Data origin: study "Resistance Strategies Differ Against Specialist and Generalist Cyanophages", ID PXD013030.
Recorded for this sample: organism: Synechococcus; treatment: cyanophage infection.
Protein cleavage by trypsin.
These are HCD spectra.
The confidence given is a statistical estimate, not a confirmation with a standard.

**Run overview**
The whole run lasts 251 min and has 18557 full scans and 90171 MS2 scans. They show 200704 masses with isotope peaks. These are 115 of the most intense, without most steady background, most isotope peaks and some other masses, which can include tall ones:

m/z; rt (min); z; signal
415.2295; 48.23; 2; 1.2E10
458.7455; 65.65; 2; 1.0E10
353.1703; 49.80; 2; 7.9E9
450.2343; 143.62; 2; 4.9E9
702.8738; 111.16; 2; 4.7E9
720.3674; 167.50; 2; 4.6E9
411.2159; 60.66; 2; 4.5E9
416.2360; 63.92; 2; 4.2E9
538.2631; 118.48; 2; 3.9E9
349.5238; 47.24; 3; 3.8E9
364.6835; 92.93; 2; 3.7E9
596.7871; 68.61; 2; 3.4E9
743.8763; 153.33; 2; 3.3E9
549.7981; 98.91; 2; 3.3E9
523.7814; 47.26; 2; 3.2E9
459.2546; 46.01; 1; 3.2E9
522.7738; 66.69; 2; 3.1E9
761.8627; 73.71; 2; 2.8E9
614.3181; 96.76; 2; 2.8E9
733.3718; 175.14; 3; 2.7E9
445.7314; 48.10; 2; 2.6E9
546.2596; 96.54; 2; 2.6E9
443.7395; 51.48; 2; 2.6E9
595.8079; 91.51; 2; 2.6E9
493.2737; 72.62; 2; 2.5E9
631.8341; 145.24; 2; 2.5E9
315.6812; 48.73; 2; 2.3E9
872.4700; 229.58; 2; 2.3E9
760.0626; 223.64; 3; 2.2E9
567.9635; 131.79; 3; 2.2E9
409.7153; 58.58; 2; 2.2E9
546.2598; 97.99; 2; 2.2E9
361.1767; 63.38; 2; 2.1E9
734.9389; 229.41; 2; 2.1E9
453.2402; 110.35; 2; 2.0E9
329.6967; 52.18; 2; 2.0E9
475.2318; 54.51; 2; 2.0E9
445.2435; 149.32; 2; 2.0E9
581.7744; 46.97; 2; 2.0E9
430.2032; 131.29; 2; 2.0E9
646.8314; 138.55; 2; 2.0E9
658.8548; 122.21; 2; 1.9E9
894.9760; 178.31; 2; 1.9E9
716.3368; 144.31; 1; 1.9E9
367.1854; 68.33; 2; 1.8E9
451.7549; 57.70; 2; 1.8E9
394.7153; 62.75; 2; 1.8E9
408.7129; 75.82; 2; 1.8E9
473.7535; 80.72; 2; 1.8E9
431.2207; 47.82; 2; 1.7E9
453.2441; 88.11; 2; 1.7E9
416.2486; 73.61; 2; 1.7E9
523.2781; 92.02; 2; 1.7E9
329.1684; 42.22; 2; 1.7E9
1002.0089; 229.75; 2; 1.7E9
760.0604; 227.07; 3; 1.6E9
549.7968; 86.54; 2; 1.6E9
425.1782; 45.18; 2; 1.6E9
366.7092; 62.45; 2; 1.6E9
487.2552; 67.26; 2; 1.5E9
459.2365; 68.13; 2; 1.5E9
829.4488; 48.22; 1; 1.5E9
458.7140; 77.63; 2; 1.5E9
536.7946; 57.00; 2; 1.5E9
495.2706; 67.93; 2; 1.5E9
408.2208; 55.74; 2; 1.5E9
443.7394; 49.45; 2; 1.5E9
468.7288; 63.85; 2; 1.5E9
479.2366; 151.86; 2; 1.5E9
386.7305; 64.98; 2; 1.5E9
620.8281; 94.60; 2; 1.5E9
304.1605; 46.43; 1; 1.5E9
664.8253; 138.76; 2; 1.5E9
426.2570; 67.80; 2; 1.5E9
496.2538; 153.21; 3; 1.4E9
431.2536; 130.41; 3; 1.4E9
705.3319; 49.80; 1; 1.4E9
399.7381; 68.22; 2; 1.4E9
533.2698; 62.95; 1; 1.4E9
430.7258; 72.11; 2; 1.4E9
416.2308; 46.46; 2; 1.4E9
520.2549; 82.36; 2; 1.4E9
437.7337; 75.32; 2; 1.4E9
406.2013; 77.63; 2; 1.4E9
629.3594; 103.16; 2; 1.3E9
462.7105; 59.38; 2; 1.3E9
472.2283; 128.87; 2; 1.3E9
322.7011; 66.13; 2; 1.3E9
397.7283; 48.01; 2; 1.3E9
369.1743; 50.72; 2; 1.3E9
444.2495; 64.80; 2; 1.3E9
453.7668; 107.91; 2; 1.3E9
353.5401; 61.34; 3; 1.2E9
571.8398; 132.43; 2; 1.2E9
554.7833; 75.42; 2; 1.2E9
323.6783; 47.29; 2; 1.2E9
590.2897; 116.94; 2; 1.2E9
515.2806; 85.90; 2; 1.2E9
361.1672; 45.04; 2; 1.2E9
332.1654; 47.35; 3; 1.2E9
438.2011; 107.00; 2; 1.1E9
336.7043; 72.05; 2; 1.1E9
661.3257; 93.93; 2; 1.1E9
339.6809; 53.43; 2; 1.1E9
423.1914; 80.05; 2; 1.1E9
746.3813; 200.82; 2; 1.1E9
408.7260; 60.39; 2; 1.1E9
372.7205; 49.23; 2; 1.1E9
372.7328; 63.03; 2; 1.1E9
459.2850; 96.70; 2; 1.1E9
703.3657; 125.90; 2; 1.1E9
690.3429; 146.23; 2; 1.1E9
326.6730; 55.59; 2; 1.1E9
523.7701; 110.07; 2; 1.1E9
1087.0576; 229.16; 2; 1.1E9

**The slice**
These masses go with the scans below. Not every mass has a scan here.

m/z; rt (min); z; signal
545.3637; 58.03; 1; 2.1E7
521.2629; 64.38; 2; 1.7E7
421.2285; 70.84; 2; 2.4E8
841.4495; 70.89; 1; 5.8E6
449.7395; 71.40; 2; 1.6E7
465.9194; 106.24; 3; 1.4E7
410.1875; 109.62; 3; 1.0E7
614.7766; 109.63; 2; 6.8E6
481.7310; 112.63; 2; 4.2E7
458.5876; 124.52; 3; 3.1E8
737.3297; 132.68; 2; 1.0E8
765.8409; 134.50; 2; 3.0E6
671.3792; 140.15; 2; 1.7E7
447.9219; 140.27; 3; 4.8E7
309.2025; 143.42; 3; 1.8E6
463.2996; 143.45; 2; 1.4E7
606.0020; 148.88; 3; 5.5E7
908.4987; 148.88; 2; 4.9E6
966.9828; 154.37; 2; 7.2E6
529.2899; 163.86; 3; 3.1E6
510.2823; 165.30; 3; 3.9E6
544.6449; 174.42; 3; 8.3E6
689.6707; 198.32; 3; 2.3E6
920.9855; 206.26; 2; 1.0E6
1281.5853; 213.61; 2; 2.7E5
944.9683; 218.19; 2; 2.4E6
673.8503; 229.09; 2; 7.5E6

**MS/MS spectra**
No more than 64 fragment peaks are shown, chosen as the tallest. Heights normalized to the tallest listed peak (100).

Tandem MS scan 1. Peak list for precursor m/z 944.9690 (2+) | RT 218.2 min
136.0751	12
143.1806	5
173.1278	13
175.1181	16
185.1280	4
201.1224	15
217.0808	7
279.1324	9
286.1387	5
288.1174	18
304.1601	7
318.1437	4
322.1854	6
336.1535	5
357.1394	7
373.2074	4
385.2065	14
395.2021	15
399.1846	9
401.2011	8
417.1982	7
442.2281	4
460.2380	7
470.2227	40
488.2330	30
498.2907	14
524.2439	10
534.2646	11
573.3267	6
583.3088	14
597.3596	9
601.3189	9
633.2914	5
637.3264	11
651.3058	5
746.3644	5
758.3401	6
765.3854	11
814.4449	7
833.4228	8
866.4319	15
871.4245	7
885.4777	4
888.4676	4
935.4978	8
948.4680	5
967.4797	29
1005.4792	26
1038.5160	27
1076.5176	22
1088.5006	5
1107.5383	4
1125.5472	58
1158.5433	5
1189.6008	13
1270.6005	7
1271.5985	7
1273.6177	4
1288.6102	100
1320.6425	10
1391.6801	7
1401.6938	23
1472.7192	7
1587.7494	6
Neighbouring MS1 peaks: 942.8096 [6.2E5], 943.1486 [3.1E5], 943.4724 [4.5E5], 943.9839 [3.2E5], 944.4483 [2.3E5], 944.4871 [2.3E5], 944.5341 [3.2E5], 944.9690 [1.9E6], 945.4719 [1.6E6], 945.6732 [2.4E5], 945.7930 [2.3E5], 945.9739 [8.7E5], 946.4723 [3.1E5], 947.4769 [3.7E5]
Fragment matches: none made
Putative IDs: unassigned

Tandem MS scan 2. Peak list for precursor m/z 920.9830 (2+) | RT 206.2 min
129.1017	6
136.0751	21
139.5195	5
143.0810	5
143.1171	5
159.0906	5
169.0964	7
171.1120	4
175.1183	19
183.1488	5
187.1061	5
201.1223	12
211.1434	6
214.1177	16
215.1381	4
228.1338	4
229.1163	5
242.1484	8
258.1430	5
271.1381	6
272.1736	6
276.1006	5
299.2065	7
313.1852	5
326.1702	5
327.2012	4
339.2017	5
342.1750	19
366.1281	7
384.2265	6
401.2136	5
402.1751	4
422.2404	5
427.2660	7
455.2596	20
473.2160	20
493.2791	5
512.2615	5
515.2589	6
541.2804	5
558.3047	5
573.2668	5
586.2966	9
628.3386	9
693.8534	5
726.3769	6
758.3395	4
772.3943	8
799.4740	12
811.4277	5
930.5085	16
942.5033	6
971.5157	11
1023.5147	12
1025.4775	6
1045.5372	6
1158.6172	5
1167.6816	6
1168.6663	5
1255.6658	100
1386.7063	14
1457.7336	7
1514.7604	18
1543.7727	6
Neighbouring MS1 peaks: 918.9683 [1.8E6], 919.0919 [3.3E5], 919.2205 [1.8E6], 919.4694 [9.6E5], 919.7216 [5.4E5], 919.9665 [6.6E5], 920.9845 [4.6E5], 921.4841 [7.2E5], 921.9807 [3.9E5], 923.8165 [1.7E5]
Fragment matches: 175.1183 is y1 +R | 799.4740 is y7 | 930.5085 is y8 +M | 1045.5372 is y9 +D | 1158.6172 is y10 +L | 1255.6658 is y11 +P | 628.3386 is y11++ | 1386.7063 is y12 +M | 693.8534 is y12++ | 1457.7336 is y13 +A | 1514.7604 is y14 +G | 143.0810 is b2 +AA | 214.1177 is b3 +A | 327.2012 is b4 +I | 384.2265 is b5 +G | 455.2596 is b6 +A | 586.2966 is b7 +M | 299.2065 is a4 | 427.2660 is a6 | 558.3047 is a7 | 143.1171 is internal IG-CO | 169.0964 is internal SV-H2O | 171.1120 is internal IG | 183.1488 is internal PL-CO | 187.1061 is internal SV | 201.1223 is internal LD-CO | 211.1434 is internal PL | 229.1163 is internal LD | 242.1484 is internal AIG | 313.1852 is internal AAIG | 326.1702 is internal PLD
Putative IDs:
- AAAIGAMPLDMPESVLVR: 99%

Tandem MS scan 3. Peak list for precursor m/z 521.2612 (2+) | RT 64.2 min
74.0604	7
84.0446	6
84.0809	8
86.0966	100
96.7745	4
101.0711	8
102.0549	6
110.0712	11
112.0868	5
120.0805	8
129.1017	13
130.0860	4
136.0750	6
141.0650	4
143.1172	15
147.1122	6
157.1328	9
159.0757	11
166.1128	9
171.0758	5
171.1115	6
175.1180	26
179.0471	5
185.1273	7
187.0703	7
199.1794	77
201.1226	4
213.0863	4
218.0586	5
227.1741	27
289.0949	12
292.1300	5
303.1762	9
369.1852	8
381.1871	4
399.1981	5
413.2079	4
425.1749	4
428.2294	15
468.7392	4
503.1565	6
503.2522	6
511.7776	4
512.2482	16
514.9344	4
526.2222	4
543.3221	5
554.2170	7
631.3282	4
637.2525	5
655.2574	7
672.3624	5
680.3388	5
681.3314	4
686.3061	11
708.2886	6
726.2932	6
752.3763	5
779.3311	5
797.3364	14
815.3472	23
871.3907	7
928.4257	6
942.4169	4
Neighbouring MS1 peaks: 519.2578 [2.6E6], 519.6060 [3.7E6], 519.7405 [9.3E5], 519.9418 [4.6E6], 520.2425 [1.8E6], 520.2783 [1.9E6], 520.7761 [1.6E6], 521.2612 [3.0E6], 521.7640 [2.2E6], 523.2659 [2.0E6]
Fragment matches: 399.1981 is y4 | 686.3061 is y7 +TAD | 815.3472 is y8 +E | 928.4257 is y9 +I | 227.1741 is b2 +II | 381.1871 is y4-H2O | 797.3364 is y8-H2O | 199.1794 is a2 | 159.0757 is internal AD-CO | 187.0703 is internal AD | 425.1749 is internal TADH | 74.0604 is imm(T) | 84.0446 is imm(E-H2O) | 86.0966 is imm(L/I) | 102.0549 is imm(E) | 110.0712 is imm(H)
Putative IDs:
- IIETADHTAA: 75%

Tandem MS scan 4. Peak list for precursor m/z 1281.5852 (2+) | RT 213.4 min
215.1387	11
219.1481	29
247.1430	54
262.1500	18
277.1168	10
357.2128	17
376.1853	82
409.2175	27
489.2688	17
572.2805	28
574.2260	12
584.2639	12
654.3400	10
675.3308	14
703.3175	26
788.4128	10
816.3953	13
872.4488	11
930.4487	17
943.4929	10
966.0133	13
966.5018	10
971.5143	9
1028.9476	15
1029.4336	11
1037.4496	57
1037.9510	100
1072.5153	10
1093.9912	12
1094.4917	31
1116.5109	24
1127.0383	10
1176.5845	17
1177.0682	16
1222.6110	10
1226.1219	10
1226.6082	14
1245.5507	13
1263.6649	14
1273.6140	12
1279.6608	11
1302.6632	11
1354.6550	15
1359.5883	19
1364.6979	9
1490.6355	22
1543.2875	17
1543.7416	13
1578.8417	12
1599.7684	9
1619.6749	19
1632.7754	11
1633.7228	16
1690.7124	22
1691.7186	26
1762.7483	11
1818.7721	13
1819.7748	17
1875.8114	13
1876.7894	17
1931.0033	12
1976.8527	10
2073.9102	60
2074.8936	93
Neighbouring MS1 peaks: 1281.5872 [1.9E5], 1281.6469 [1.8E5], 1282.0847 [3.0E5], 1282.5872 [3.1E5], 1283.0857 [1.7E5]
Fragment matches: 703.3175 is y5 | 930.4487 is y7 +NL | 1116.5109 is y9 +GE | 1245.5507 is y10 +E | 1359.5883 is y11 +N | 1490.6355 is y12 +M | 1619.6749 is y13 +E | 1690.7124 is y14 +A | 1818.7721 is y16 +GA | 1976.8527 is y18 +TG | 2073.9102 is y19 +P | 1037.4496 is y19++ | 1093.9912 is y20++ +L | 247.1430 is b2 +VF | 376.1853 is b3 +E | 489.2688 is b4 +L | 872.4488 is b9 | 943.4929 is b10 +A | 219.1481 is a2 | 277.1168 is internal FE | 1037.9510 is y19++ 13C | 1094.4917 is y20++ 13C | 1691.7186 is y14 13C | 1819.7748 is y16 13C
Putative IDs:
- VFELPTGGAAEMNEGENLM(+15.99)YFAR: 98%

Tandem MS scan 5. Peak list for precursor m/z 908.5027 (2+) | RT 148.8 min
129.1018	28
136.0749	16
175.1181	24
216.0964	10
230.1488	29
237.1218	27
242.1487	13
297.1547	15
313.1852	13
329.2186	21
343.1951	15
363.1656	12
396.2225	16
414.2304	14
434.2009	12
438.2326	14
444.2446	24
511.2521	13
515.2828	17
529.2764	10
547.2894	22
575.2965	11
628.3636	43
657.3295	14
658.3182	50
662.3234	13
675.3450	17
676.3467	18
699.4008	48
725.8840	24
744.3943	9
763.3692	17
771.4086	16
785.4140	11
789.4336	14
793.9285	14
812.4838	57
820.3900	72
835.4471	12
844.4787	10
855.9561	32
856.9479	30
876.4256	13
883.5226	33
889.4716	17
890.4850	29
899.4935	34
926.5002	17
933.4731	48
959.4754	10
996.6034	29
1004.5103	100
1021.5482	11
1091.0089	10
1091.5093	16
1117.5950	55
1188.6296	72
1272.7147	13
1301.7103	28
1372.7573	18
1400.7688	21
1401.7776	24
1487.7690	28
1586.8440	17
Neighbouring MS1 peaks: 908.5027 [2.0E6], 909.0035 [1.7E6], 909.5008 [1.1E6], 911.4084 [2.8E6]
Fragment matches: 438.2326 is y4 | 575.2965 is y5 +H | 662.3234 is y6 +S | 763.3692 is y7 +T | 820.3900 is y8 +G | 933.4731 is y9 +I | 1004.5103 is y10 +A | 1117.5950 is y11 +I | 1188.6296 is y12 +A | 1301.7103 is y13 +L | 1372.7573 is y14 +A | 1487.7690 is y15 +D | 744.3943 is y15++ | 1586.8440 is y16 +V | 793.9285 is y16++ | 230.1488 is b2 +TK | 329.2186 is b3 +V | 444.2446 is b4 +D | 515.2828 is b5 +A | 628.3636 is b6 +L | 699.4008 is b7 +A | 812.4838 is b8 +I | 883.5226 is b9 +A | 996.6034 is b10 +I | 835.4471 is b17++ | 129.1018 is y1-H2O | 785.4140 is y16-NH3++ | 899.4935 is precursor-H2O++ | 242.1487 is internal AIG | 343.1951 is internal KVD | 414.2304 is internal KVDA | 136.0749 is imm(Y)
Putative IDs:
- TKVDALAIAIGTSHGAYK: 99%

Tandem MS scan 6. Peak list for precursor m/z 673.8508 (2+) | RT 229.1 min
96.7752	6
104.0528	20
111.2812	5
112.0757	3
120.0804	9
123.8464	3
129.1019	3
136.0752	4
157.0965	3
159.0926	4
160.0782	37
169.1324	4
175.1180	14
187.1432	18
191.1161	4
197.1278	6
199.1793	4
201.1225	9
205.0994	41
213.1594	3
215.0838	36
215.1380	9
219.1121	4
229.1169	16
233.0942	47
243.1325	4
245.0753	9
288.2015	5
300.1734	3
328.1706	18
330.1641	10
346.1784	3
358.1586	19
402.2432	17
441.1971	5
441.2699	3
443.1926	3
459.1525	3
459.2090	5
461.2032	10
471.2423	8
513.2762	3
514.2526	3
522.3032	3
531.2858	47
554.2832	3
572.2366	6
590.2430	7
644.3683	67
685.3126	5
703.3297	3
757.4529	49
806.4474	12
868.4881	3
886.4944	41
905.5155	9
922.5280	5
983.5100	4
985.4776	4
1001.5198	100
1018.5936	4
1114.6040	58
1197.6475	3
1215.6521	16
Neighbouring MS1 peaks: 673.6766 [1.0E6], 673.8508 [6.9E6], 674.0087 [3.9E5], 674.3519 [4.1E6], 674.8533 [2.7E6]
Fragment matches: none made
Putative IDs: unidentified

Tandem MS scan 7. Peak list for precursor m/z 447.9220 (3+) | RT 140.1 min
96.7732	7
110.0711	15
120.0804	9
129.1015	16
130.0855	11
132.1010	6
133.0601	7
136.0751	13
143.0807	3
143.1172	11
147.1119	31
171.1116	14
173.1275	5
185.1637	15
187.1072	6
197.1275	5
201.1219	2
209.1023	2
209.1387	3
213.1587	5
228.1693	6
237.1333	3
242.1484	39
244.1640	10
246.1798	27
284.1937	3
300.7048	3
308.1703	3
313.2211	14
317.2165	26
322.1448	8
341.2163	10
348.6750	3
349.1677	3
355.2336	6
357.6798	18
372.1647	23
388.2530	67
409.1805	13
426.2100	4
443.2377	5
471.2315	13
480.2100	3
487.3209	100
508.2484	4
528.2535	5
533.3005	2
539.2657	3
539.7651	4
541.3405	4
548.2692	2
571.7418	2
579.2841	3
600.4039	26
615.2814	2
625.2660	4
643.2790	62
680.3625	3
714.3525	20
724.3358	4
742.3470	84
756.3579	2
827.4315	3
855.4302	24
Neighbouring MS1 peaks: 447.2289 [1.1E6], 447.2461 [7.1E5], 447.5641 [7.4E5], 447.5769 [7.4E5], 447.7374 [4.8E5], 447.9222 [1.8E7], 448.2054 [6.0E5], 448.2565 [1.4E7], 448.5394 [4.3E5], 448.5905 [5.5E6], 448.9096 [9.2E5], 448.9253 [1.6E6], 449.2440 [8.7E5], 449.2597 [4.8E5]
Fragment matches: 147.1119 is y1 +K | 246.1798 is y2 +V | 317.2165 is y3 +A | 388.2530 is y4 +A | 487.3209 is y5 +V | 244.1640 is y5++ | 600.4039 is y6 +I | 300.7048 is y6++ | 372.1647 is b3 +YAH | 471.2315 is b4 +V | 528.2535 is b5 +G | 643.2790 is b6 +D | 322.1448 is b6++ | 742.3470 is b7 +V | 855.4302 is b8 +I | 129.1015 is y1-H2O | 130.0855 is y1-NH3 | 228.1693 is y2-H2O | 625.2660 is b6-H2O | 724.3358 is b7-H2O | 443.2377 is a4 | 615.2814 is a6 | 714.3525 is a7 | 827.4315 is a8 | 143.0807 is internal AA | 143.1172 is internal VA-CO | 171.1116 is internal VA | 185.1637 is internal VI-CO | 209.1023 is internal AH | 209.1387 is internal HV-CO | 213.1587 is internal VI | 237.1333 is internal HV | 242.1484 is internal VAA | 284.1937 is internal IVA | 308.1703 is internal AHV | 341.2163 is internal VAAV | 355.2336 is internal IVAA | 409.1805 is internal HVGD | 110.0711 is imm(H) | 136.0751 is imm(Y)
Putative IDs:
- YAHVGDVIVAAVK: 99%

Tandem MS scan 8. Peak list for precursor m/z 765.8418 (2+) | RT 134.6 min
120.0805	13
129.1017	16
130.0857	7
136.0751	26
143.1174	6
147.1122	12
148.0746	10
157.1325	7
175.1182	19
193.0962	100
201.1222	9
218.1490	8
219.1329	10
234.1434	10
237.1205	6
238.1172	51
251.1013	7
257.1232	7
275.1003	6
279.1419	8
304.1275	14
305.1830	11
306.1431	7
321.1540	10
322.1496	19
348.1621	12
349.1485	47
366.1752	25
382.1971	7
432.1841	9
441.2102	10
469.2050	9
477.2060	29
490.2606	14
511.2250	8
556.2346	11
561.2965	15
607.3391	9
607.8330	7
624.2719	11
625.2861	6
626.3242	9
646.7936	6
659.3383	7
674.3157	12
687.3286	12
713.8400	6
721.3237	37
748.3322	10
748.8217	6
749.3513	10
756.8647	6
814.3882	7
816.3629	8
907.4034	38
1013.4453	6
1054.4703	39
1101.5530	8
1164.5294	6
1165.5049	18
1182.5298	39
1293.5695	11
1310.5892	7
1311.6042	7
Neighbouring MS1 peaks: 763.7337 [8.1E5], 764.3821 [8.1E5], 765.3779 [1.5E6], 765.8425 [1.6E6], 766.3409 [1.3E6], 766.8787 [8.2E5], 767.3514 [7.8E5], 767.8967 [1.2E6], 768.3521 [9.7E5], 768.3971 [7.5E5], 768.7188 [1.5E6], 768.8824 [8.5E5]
Fragment matches: 147.1122 is y1 +K | 234.1434 is y2 +S | 305.1830 is y3 +A | 490.2606 is y5 +GQ | 561.2965 is y6 +A | 721.3237 is y7 +C(+57.02) | 907.4034 is y8 +W | 1054.4703 is y9 +F | 1182.5298 is y10 +Q | 1310.5892 is y11 +Q | 349.1485 is b2 +(+57.02)-YQ | 477.2060 is b3 +Q | 624.2719 is b4 +F | 129.1017 is y1-H2O | 130.0857 is y1-NH3 | 1164.5294 is y10-H2O | 1165.5049 is y10-NH3 | 1293.5695 is y11-NH3 | 646.7936 is y11-H2O++ | 193.0962 is a1 | 321.1540 is a2 | 257.1232 is internal QQ | 120.0805 is imm(F) | 136.0751 is imm(Y)
Putative IDs:
- (+57.02)-YQQFWC(+57.02)AGQASK: 85%

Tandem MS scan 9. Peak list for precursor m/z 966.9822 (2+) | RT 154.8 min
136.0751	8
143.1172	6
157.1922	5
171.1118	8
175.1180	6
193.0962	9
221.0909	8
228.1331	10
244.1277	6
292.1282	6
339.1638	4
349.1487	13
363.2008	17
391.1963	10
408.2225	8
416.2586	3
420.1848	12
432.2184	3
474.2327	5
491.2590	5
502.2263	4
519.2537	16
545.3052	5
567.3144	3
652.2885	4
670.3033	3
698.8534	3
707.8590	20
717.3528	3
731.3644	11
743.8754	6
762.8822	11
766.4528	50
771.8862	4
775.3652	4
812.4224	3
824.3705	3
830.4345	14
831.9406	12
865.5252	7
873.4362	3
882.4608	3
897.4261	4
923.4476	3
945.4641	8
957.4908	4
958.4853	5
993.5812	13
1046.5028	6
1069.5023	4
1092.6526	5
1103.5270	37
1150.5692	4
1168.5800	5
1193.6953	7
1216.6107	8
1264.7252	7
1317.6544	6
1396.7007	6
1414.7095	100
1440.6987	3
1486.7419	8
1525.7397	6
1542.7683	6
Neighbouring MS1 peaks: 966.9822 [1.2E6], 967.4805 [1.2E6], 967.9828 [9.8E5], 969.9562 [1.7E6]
Fragment matches: 175.1180 is y1 +R | 432.2184 is y3 +QE | 545.3052 is y4 +L | 731.3644 is y6 +GE | 945.4641 is y8 +DV | 1046.5028 is y9 +T | 1216.6107 is y11 +LG | 1317.6544 is y12 +T | 1414.7095 is y13 +P | 707.8590 is y13++ | 1542.7683 is y14 +Q | 771.8862 is y14++ | 171.1118 is b2 +AV | 228.1331 is b3 +G | 391.1963 is b4 +Y | 519.2537 is b5 +Q | 717.3528 is b7 +PT | 830.4345 is b8 +L | 1103.5270 is b11 +GTD | 1396.7007 is y13-H2O | 698.8534 is y13-H2O++ | 1525.7397 is y14-NH3 | 762.8822 is y14-H2O++ | 502.2263 is b5-NH3 | 812.4224 is b8-H2O | 143.1172 is a2 | 363.2008 is a4 | 491.2590 is a5 | 193.0962 is internal GY-CO | 221.0909 is internal GY | 292.1282 is internal YQ | 349.1487 is internal GYQ | 136.0751 is imm(Y)
Putative IDs:
- AVGYQPTLGTDVGELQER: 99%

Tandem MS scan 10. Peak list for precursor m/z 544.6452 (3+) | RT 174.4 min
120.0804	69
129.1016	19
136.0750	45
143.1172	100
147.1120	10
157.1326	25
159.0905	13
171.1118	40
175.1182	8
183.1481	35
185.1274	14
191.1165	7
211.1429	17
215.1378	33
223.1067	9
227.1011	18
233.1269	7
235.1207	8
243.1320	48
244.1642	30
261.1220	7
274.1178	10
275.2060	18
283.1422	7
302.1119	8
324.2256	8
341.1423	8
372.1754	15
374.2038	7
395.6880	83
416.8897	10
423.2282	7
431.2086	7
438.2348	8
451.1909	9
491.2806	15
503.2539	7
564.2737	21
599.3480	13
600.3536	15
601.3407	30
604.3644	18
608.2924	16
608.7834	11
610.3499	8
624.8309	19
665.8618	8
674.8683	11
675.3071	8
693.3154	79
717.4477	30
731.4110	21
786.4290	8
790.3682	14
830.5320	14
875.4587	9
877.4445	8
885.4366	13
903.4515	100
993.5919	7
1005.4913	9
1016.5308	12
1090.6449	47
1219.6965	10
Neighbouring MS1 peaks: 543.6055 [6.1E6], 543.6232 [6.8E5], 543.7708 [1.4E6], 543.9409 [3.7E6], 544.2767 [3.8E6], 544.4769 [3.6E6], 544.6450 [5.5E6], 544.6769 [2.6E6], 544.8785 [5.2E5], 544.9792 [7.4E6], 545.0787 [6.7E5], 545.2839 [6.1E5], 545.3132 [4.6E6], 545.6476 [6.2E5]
Fragment matches: 147.1120 is y1 +K | 275.2060 is y2 +K | 491.2806 is y4 +TD | 604.3644 is y5 +L | 717.4477 is y6 +L | 830.5320 is y7 +I | 993.5919 is y8 +Y | 1090.6449 is y9 +P | 1219.6965 is y10 +E | 610.3499 is y10++ | 674.8683 is y11++ +E | 731.4110 is y12++ +L | 171.1118 is b2 +AV | 129.1016 is y1-H2O | 601.3407 is y10-H2O++ | 665.8618 is y11-H2O++ | 143.1172 is a2 | 372.1754 is internal LEE | 374.2038 is internal PYI | 136.0750 is imm(Y)
Putative IDs:
- AVLEEPYILLTDKK: 99%

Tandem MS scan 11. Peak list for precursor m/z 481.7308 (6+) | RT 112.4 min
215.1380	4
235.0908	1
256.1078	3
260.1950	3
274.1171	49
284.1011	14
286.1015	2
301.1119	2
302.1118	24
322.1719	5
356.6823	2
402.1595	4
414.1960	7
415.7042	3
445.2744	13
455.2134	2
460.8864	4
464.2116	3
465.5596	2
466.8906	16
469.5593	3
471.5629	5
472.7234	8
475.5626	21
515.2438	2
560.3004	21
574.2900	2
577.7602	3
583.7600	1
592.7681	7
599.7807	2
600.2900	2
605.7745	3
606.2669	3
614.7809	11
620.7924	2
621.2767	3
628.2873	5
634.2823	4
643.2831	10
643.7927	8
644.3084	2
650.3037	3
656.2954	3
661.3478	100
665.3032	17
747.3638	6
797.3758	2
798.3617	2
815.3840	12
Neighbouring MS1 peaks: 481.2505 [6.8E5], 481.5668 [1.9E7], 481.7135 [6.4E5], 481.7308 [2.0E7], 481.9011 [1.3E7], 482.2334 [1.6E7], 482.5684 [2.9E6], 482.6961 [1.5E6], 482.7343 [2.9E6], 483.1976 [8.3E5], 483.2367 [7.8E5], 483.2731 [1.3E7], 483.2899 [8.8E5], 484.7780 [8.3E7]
Fragment matches: none made
Putative IDs: unidentified

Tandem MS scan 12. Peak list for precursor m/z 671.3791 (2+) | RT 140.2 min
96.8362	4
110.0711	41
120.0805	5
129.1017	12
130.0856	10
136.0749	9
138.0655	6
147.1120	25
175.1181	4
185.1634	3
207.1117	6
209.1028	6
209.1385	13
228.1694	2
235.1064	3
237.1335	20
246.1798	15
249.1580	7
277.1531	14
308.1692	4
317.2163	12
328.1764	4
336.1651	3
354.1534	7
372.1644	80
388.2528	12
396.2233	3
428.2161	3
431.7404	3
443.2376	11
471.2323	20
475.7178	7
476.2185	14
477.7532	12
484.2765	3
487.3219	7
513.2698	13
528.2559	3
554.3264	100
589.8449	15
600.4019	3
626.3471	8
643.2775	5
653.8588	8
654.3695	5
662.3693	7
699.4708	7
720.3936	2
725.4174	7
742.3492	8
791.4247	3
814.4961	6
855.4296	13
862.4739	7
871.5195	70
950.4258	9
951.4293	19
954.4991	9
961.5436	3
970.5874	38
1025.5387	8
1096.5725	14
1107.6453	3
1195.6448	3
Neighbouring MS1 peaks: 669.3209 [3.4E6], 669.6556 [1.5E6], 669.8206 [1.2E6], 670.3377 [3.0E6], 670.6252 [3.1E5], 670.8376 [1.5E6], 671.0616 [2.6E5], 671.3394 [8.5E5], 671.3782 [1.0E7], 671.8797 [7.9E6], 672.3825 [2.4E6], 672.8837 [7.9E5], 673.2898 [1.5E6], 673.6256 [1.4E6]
The same neutral mass as scan 7, at another charge and at about the same time. Shared peaks include scan 7's b7, b8, y1, y2, y3, y4, y5 and y6.
Fragment matches: 147.1120 is y1 +K | 246.1798 is y2 +V | 317.2163 is y3 +A | 388.2528 is y4 +A | 487.3219 is y5 +V | 600.4019 is y6 +I | 699.4708 is y7 +V | 814.4961 is y8 +D | 871.5195 is y9 +G | 970.5874 is y10 +V | 1107.6453 is y11 +H | 554.3264 is y11++ | 589.8449 is y12++ +A | 235.1064 is b2 +YA | 372.1644 is b3 +H | 471.2323 is b4 +V | 528.2559 is b5 +G | 643.2775 is b6 +D | 742.3492 is b7 +V | 855.4296 is b8 +I | 428.2161 is b8++ | 954.4991 is b9 +V | 477.7532 is b9++ | 1025.5387 is b10 +A | 513.2698 is b10++ | 1096.5725 is b11 +A | 1195.6448 is b12 +V | 129.1017 is y1-H2O | 130.0856 is y1-NH3 | 228.1694 is y2-H2O | 354.1534 is b3-H2O | 207.1117 is a2 | 443.2376 is a4 | 662.3693 is precursor-H2O++ | 209.1028 is internal AH | 209.1385 is internal HV-CO | 237.1335 is internal HV | 308.1692 is internal AHV | 110.0711 is imm(H) | 136.0749 is imm(Y)
Putative IDs:
- YAHVGDVIVAAVK: 99%

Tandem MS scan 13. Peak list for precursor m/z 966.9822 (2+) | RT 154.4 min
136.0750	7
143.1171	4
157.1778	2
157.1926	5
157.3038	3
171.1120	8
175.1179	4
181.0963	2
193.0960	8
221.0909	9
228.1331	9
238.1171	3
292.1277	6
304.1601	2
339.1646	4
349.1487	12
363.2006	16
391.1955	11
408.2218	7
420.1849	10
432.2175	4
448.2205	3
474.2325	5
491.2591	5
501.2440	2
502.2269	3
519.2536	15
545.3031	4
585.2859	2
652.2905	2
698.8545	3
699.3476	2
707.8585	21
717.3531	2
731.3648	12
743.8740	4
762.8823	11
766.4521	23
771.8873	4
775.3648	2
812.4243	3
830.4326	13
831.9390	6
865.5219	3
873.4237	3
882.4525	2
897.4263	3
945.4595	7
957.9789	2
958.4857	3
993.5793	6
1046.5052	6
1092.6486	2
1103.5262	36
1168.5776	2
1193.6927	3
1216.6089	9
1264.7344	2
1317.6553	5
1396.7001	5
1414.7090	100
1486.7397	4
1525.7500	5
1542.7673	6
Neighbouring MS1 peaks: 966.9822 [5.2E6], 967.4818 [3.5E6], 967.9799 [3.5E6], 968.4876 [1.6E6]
The same precursor as scan 9 and at about the same time. The peaks in common include that scan's y8, y9, y11, y12, y13, y13++, y14 and y14++.
Fragment matches: 175.1179 is y1 +R | 304.1601 is y2 +E | 432.2175 is y3 +Q | 545.3031 is y4 +L | 731.3648 is y6 +GE | 945.4595 is y8 +DV | 1046.5052 is y9 +T | 1216.6089 is y11 +LG | 1317.6553 is y12 +T | 1414.7090 is y13 +P | 707.8585 is y13++ | 1542.7673 is y14 +Q | 771.8873 is y14++ | 171.1120 is b2 +AV | 228.1331 is b3 +G | 391.1955 is b4 +Y | 519.2536 is b5 +Q | 717.3531 is b7 +PT | 830.4326 is b8 +L | 1103.5262 is b11 +GTD | 1396.7001 is y13-H2O | 698.8545 is y13-H2O++ | 1525.7500 is y14-NH3 | 762.8823 is y14-H2O++ | 873.4237 is y16-NH3++ | 501.2440 is b5-H2O | 502.2269 is b5-NH3 | 699.3476 is b7-H2O | 812.4243 is b8-H2O | 143.1171 is a2 | 363.2006 is a4 | 491.2591 is a5 | 957.9789 is precursor-H2O++ | 193.0960 is internal GY-CO | 221.0909 is internal GY | 292.1277 is internal YQ | 349.1487 is internal GYQ | 585.2859 is internal PTLGTD | 136.0750 is imm(Y) | 958.4857 is precursor-H2O++ 13C
Putative IDs:
- AVGYQPTLGTDVGELQER: 99%

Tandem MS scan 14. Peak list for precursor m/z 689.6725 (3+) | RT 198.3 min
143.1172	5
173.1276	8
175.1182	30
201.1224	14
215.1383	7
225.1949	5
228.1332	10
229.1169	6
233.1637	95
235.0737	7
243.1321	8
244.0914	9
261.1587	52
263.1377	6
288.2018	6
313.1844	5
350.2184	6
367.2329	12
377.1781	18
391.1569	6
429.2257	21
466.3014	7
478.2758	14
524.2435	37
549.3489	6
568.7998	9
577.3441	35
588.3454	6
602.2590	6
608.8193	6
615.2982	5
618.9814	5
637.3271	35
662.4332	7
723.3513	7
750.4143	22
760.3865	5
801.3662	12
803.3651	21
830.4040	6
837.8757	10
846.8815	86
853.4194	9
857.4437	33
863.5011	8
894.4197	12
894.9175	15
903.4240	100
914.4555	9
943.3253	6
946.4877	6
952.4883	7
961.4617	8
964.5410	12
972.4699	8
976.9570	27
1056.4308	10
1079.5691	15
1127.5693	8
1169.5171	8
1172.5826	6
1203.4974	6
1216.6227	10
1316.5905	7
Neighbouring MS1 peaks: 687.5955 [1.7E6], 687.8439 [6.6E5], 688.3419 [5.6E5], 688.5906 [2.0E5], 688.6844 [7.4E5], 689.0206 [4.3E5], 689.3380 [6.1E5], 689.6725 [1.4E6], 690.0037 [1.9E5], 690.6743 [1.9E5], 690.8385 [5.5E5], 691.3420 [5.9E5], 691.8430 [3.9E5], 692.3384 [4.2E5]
Fragment matches: 175.1182 is y1 +R | 377.1781 is y3 +SD | 524.2435 is y4 +F | 637.3271 is y5 +L | 750.4143 is y6 +L | 863.5011 is y7 +L | 964.5410 is y8 +T | 1079.5691 is y9 +D | 1216.6227 is y10 +H | 608.8193 is y10++ | 723.3513 is y12++ +ND | 803.3651 is y13++ +C(+57.02) | 846.8815 is y14++ +S | 903.4240 is y15++ +I | 976.9570 is y16++ +F | 261.1587 is b2 +LF | 1203.4974 is b10 | 602.2590 is b10++ | 1316.5905 is b11 +L | 837.8757 is y14-H2O++ | 894.4197 is y15-H2O++ | 894.9175 is y15-NH3++ | 233.1637 is a2 | 173.1276 is internal IS-CO | 201.1224 is internal IS | 215.1383 is internal TL
Putative IDs:
- LFISC(+57.02)NDHDTLLLFSDR at M+1: 99%

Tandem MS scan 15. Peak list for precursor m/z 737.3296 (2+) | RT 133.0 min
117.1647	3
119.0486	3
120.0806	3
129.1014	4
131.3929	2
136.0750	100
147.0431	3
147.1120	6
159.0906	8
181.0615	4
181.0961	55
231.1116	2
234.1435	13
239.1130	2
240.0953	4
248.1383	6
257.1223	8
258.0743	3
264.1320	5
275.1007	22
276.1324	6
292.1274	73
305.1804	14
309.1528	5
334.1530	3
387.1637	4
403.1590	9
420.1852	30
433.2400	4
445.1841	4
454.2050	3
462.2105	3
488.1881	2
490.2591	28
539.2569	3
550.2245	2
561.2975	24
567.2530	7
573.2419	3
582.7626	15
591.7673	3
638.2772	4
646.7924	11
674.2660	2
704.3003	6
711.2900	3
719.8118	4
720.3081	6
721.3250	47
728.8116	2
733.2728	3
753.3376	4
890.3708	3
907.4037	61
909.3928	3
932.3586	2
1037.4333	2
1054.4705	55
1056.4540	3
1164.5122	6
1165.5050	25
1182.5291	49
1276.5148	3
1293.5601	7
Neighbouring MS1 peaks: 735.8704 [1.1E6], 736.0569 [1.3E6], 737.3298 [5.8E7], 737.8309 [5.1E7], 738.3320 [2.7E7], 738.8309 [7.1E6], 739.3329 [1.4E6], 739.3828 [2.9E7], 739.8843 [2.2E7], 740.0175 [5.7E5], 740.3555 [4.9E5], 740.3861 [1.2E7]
Relative to scan 8, the neutral mass is about 57.02 Da lighter. Shared peaks include scan 8's y2, y3, y5, y6, y7, y8, y9 and y10. Moved by the same mass: scan 8's b2 to 292.1274, b3 to 420.1852, b4 to 567.2530.
Fragment matches: 147.1120 is y1 +K | 234.1435 is y2 +S | 305.1804 is y3 +A | 433.2400 is y4 +Q | 490.2591 is y5 +G | 561.2975 is y6 +A | 721.3250 is y7 +C(+57.02) | 907.4037 is y8 +W | 454.2050 is y8++ | 1054.4705 is y9 +F | 1182.5291 is y10 +Q | 591.7673 is y10++ | 292.1274 is b2 +YQ | 420.1852 is b3 +Q | 567.2530 is b4 +F | 753.3376 is b5 +W | 129.1014 is y1-H2O | 704.3003 is y7-NH3 | 890.3708 is y8-NH3 | 1164.5122 is y10-H2O | 1165.5050 is y10-NH3 | 582.7626 is y10-H2O++ | 1293.5601 is y11-NH3 | 646.7924 is y11-H2O++ | 275.1007 is b2-NH3 | 403.1590 is b3-NH3 | 550.2245 is b4-NH3 | 264.1320 is a2 | 539.2569 is a4 | 728.8116 is precursor-NH3++ | 248.1383 is internal QF-CO | 257.1223 is internal QQ | 276.1324 is internal QF | 334.1530 is internal FW | 462.2105 is internal QFW | 120.0806 is imm(F) | 136.0750 is imm(Y) | 159.0906 is imm(W)
Putative IDs:
- YQQFWC(+57.02)AGQASK: 99%

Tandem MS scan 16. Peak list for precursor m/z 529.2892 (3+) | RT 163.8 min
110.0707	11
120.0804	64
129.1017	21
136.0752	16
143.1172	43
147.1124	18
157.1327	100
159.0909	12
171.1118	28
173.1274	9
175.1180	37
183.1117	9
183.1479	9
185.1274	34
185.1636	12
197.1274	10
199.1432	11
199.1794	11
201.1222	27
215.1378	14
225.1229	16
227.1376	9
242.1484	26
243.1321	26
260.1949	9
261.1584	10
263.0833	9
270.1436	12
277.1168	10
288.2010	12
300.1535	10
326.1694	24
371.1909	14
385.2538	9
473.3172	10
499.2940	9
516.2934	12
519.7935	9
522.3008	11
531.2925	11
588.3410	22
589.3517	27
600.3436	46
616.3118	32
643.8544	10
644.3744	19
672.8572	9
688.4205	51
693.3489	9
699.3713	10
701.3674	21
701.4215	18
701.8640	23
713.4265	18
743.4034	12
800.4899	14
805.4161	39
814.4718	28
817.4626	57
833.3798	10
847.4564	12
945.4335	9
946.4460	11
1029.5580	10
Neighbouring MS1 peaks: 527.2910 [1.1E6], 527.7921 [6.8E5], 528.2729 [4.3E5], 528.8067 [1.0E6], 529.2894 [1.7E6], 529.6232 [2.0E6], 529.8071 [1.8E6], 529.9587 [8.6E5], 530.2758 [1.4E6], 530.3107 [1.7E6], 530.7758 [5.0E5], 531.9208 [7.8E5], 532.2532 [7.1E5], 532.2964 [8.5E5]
Fragment matches: 175.1180 is y1 +R | 288.2010 is y2 +L | 473.3172 is y3 +K(+57.02) | 588.3410 is y4 +D | 701.4215 is y5 +L | 800.4899 is y6 +V | 1029.5580 is y8 +ND | 616.3118 is y10++ +SD | 672.8572 is y11++ +L | 701.3674 is y12++ +G | 185.1274 is b2 +AI | 242.1484 is b3 +G | 157.1327 is a2 | 701.8640 is y12++ 13C
Putative IDs:
- AIGLSDNDVLDK(+57.02)LR: 90%

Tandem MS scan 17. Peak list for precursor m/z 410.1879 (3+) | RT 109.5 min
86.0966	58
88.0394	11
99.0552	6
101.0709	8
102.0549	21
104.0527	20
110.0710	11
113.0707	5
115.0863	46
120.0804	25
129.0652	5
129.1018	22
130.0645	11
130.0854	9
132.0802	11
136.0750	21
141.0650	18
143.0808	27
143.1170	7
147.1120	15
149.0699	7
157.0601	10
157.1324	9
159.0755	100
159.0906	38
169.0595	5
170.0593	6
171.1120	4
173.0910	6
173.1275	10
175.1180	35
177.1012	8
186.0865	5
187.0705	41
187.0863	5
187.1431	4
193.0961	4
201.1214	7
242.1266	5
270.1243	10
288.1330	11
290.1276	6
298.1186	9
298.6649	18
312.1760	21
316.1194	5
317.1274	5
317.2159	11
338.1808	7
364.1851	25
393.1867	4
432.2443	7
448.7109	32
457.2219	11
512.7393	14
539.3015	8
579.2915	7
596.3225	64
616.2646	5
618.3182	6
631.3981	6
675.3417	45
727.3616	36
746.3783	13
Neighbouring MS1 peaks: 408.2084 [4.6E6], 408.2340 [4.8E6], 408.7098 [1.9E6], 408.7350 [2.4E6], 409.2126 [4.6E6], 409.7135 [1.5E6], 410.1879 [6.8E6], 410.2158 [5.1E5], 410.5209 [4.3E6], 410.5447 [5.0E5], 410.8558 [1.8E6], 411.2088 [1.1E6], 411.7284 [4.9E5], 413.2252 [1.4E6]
Fragment matches: 175.1180 is y1 +R | 312.1760 is y2 +H | 539.3015 is y4 +QV | 596.3225 is y5 +G | 298.6649 is y5++ | 727.3616 is y6 +M | 364.1851 is y6++ | 457.2219 is y7++ +W | 187.0705 is b2 +DA | 579.2915 is y5-NH3 | 448.7109 is y7-NH3++ | 512.7393 is y8-H2O++ | 169.0595 is b2-H2O | 88.0394 is a1 | 159.0755 is a2 | 186.0865 is internal GQ | 317.1274 is internal MGQ | 101.0709 is imm(Q) | 102.0549 is imm(E) | 104.0527 is imm(M) | 110.0710 is imm(H) | 159.0906 is imm(W)
Putative IDs:
- DAEWMGQVHR: 99%

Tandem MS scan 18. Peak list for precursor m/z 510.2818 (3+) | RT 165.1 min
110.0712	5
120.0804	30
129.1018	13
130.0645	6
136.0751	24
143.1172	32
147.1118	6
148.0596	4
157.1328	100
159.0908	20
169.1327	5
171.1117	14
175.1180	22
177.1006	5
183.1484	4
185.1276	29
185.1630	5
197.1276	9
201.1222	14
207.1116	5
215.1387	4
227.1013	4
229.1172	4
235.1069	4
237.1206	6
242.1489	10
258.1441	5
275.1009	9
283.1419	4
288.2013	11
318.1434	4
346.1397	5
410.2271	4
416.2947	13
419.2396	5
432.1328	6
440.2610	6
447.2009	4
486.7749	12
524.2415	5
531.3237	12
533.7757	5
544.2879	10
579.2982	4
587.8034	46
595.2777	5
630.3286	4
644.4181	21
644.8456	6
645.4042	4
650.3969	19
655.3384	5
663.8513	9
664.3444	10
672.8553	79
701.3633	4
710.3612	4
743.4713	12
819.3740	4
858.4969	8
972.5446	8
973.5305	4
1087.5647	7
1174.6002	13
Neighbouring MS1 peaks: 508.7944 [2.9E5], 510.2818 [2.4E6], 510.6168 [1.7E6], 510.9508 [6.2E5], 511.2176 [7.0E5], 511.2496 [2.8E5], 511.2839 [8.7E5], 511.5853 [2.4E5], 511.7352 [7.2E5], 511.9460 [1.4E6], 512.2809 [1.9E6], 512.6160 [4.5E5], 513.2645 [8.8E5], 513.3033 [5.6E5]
Relative to scan 16, this peptide measures about 57.02 Da lighter. Shared peaks include that scan's b2, b3, y1 and y2. Moved by the same mass, divided by the ion's charge: scan 16's y3 to 416.2947, y4 to 531.3237, y6 to 743.4713, y8 to 972.5446, y10++ to 587.8034.
Fragment matches: 175.1180 is y1 +R | 288.2013 is y2 +L | 416.2947 is y3 +K | 531.3237 is y4 +D | 743.4713 is y6 +VL | 858.4969 is y7 +D | 972.5446 is y8 +N | 486.7749 is y8++ | 1087.5647 is y9 +D | 544.2879 is y9++ | 1174.6002 is y10 +S | 587.8034 is y10++ | 672.8553 is y12++ +GL | 185.1276 is b2 +AI | 242.1489 is b3 +G | 663.8513 is y12-H2O++ | 664.3444 is y12-NH3++ | 157.1328 is a2 | 143.1172 is internal IG-CO | 171.1117 is internal IG | 201.1222 is internal LS | 229.1172 is internal LD | 258.1441 is internal GLS | 432.1328 is internal SDND
Putative IDs:
- AIGLSDNDVLDKLR: 99%

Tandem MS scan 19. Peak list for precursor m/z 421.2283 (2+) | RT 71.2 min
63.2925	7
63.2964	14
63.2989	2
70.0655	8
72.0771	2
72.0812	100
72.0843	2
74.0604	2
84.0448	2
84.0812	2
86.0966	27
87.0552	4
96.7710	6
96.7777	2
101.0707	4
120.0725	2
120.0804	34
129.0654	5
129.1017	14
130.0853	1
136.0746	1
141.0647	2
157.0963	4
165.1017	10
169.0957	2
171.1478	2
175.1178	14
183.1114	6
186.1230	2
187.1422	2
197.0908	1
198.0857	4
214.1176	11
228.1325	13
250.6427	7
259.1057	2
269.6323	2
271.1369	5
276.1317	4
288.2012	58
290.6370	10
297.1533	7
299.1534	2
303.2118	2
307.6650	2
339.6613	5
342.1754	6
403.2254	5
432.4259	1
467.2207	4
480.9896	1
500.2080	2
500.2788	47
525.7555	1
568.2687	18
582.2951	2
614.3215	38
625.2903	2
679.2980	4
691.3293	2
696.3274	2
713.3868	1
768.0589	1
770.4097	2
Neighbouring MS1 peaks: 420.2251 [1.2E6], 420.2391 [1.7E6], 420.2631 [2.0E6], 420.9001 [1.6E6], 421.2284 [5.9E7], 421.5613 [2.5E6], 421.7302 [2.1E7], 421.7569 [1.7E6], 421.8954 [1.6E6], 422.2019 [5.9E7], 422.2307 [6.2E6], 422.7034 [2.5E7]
Fragment matches: 175.1178 is y1 +R | 288.2012 is y2 +I | 403.2254 is y3 +D | 500.2788 is y4 +P | 250.6427 is y4++ | 614.3215 is y5 +N | 307.6650 is y5++ | 713.3868 is y6 +V | 770.4097 is y7 +G | 129.0654 is b2 +AG | 228.1325 is b3 +V | 342.1754 is b4 +N | 299.1534 is y5-NH3++ | 101.0707 is a2 | 129.1017 is internal GV-CO | 157.0963 is internal GV | 186.1230 is internal VN-CO | 214.1176 is internal VN | 271.1369 is internal GVN | 70.0655 is imm(P) | 72.0812 is imm(V) | 86.0966 is imm(L/I) | 87.0552 is imm(N)
Putative IDs:
- AGVNPDIR: 99%

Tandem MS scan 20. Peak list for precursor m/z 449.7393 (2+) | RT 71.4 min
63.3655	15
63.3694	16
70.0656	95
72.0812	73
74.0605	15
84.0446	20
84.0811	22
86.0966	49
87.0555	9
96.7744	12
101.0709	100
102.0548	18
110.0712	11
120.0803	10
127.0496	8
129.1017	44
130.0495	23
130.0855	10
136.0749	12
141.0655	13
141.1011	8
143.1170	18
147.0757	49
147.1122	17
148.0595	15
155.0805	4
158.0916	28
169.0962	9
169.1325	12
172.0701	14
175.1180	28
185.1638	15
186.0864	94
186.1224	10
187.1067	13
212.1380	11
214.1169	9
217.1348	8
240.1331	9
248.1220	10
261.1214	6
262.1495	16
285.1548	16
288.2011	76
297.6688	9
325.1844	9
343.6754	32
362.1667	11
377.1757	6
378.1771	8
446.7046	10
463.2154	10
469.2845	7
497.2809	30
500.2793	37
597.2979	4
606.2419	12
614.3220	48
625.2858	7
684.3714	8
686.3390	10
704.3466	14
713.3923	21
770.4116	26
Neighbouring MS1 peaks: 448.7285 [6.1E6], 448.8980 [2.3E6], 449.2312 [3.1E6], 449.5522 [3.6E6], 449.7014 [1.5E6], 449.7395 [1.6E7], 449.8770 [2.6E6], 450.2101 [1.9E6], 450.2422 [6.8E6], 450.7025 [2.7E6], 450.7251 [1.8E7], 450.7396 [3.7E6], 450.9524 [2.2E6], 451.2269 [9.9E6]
Compared with scan 19, the neutral mass is about 57.02 Da heavier. Recurring here: that scan's y1, y2, y4, y5, y6 and y7. Moved by the same mass: that scan's b2 to 186.0864, b3 to 285.1548.
Fragment matches: 175.1180 is y1 +R | 288.2011 is y2 +I | 500.2793 is y4 +PD | 614.3220 is y5 +N | 713.3923 is y6 +V | 770.4116 is y7 +G | 186.0864 is b2 +(+57.02)-AG | 285.1548 is b3 +V | 597.2979 is y5-NH3 | 101.0709 is a1 | 158.0916 is a2 | 186.1224 is internal VN-CO | 214.1169 is internal VN | 70.0656 is imm(P) | 72.0812 is imm(V) | 86.0966 is imm(L/I) | 87.0555 is imm(N)
Putative IDs:
- (+57.02)-AGVNPDIR: 85%

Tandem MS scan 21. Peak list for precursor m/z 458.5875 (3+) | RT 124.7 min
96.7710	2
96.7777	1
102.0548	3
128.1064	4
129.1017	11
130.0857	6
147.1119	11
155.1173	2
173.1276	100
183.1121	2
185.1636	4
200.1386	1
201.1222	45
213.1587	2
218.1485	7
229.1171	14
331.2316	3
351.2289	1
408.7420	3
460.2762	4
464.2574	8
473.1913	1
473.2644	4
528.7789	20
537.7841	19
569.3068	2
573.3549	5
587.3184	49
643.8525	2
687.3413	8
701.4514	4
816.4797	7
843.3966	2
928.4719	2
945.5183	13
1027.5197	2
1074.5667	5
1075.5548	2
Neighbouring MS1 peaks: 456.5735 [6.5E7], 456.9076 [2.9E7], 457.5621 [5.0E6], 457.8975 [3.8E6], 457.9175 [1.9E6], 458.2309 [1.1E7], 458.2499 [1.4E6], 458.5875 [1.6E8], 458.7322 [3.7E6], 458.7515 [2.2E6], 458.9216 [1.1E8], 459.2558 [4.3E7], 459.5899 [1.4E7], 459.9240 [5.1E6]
Fragment matches: 147.1119 is y1 +K | 218.1485 is y2 +A | 331.2316 is y3 +L | 460.2762 is y4 +E | 573.3549 is y5 +L | 701.4514 is y6 +K | 351.2289 is y6++ | 816.4797 is y7 +D | 408.7420 is y7++ | 945.5183 is y8 +E | 473.2644 is y8++ | 1074.5667 is y9 +E | 537.7841 is y9++ | 587.3184 is y10++ +V | 201.1222 is b2 +SL | 129.1017 is y1-H2O | 130.0857 is y1-NH3 | 200.1386 is y2-H2O | 464.2574 is y8-H2O++ | 528.7789 is y9-H2O++ | 183.1121 is b2-H2O | 173.1276 is a2 | 185.1636 is internal LV-CO | 213.1587 is internal LV | 229.1171 is internal VE | 102.0548 is imm(E)
Putative IDs:
- SLVEEDKLELAK: 99%

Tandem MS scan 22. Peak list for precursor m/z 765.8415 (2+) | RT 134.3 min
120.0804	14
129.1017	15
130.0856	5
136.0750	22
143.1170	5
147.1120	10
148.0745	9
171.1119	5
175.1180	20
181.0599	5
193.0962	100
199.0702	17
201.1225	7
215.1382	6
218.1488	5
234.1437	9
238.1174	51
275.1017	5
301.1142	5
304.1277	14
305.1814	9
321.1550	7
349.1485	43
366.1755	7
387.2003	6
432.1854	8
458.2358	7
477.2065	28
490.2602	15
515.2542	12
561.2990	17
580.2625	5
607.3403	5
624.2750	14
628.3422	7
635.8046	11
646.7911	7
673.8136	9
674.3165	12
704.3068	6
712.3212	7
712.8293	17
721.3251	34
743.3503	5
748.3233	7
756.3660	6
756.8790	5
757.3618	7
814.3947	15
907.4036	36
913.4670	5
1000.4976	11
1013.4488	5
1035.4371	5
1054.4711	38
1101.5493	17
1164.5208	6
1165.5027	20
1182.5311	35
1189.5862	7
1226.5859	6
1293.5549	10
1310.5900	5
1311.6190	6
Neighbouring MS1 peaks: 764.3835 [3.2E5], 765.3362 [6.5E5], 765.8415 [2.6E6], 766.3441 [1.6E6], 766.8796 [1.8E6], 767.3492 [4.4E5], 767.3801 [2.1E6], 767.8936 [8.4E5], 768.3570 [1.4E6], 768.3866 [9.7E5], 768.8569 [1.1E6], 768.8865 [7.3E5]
Same precursor as scan 8 and at about the same time. The peaks in common include that scan's y3, y5, y6, y7, y8, y9, y10 and y11.
Fragment matches: 147.1120 is y1 +K | 234.1437 is y2 +S | 305.1814 is y3 +A | 490.2602 is y5 +GQ | 561.2990 is y6 +A | 721.3251 is y7 +C(+57.02) | 907.4036 is y8 +W | 1054.4711 is y9 +F | 1182.5311 is y10 +Q | 1310.5900 is y11 +Q | 349.1485 is b2 +(+57.02)-YQ | 477.2065 is b3 +Q | 624.2750 is b4 +F | 129.1017 is y1-H2O | 130.0856 is y1-NH3 | 704.3068 is y7-NH3 | 1164.5208 is y10-H2O | 1165.5027 is y10-NH3 | 1293.5549 is y11-NH3 | 646.7911 is y11-H2O++ | 193.0962 is a1 | 321.1550 is a2 | 120.0804 is imm(F) | 136.0750 is imm(Y)
Putative IDs:
- (+57.02)-YQQFWC(+57.02)AGQASK: 85%

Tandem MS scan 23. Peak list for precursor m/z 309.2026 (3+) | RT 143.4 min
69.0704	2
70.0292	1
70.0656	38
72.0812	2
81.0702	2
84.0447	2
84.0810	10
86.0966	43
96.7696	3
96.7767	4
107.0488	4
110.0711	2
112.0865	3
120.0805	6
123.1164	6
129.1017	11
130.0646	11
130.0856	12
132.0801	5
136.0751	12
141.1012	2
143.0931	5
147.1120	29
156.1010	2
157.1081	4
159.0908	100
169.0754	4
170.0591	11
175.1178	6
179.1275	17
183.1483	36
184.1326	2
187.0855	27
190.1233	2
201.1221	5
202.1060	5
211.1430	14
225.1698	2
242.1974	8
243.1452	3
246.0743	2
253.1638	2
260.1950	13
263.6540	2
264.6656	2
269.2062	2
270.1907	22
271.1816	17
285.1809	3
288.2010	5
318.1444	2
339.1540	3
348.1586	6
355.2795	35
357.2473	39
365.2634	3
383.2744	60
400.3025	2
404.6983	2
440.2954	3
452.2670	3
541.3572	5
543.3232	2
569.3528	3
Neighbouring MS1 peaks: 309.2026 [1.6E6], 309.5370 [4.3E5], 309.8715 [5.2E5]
Fragment matches: 147.1120 is y1 +K | 260.1950 is y2 +I | 357.2473 is y3 +P | 179.1275 is y3++ | 543.3232 is y4 +W | 270.1907 is b2 +RL | 383.2744 is b3 +L | 569.3528 is b4 +W | 285.1809 is b4++ | 129.1017 is y1-H2O | 130.0856 is y1-NH3 | 263.6540 is y4-NH3++ | 253.1638 is b2-NH3 | 365.2634 is b3-H2O | 242.1974 is a2 | 355.2795 is a3 | 541.3572 is a4 | 183.1483 is internal PI-CO | 211.1430 is internal PI | 70.0656 is imm(P) | 84.0810 is imm(K-NH3) | 86.0966 is imm(L/I) | 112.0865 is imm(R-NH3) | 159.0908 is imm(W)
Putative IDs:
- RLLWPIK: 85%
- RLLWPLK: 10%
The sequence fits with Ile and with Leu.

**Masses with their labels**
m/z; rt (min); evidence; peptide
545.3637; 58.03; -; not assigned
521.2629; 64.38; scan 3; IIETADHTAA (uncertain)
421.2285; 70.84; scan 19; AGVNPDIR
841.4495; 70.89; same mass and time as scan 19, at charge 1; AGVNPDIR
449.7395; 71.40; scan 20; (+57.02)-AGVNPDIR
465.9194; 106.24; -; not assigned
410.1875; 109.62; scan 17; DAEWMGQVHR
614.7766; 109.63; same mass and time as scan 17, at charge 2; DAEWMGQVHR
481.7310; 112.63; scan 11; not assigned
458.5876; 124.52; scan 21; SLVEEDKLELAK
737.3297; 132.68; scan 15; YQQFWC(+57.02)AGQASK
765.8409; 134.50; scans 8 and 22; (+57.02)-YQQFWC(+57.02)AGQASK
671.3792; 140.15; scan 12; YAHVGDVIVAAVK
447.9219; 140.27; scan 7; YAHVGDVIVAAVK
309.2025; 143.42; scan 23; RLLWPIK
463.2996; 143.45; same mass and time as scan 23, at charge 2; RLLWPIK
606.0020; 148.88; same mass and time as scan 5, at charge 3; TKVDALAIAIGTSHGAYK
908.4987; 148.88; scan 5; TKVDALAIAIGTSHGAYK
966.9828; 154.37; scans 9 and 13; AVGYQPTLGTDVGELQER
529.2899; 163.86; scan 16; AIGLSDNDVLDK(+57.02)LR
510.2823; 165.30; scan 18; AIGLSDNDVLDKLR
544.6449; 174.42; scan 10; AVLEEPYILLTDKK
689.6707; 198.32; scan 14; LFISC(+57.02)NDHDTLLLFSDR at M+1
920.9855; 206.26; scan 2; AAAIGAMPLDMPESVLVR
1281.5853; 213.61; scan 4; VFELPTGGAAEMNEGENLM(+15.99)YFAR
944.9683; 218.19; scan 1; not assigned
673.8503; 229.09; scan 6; not assigned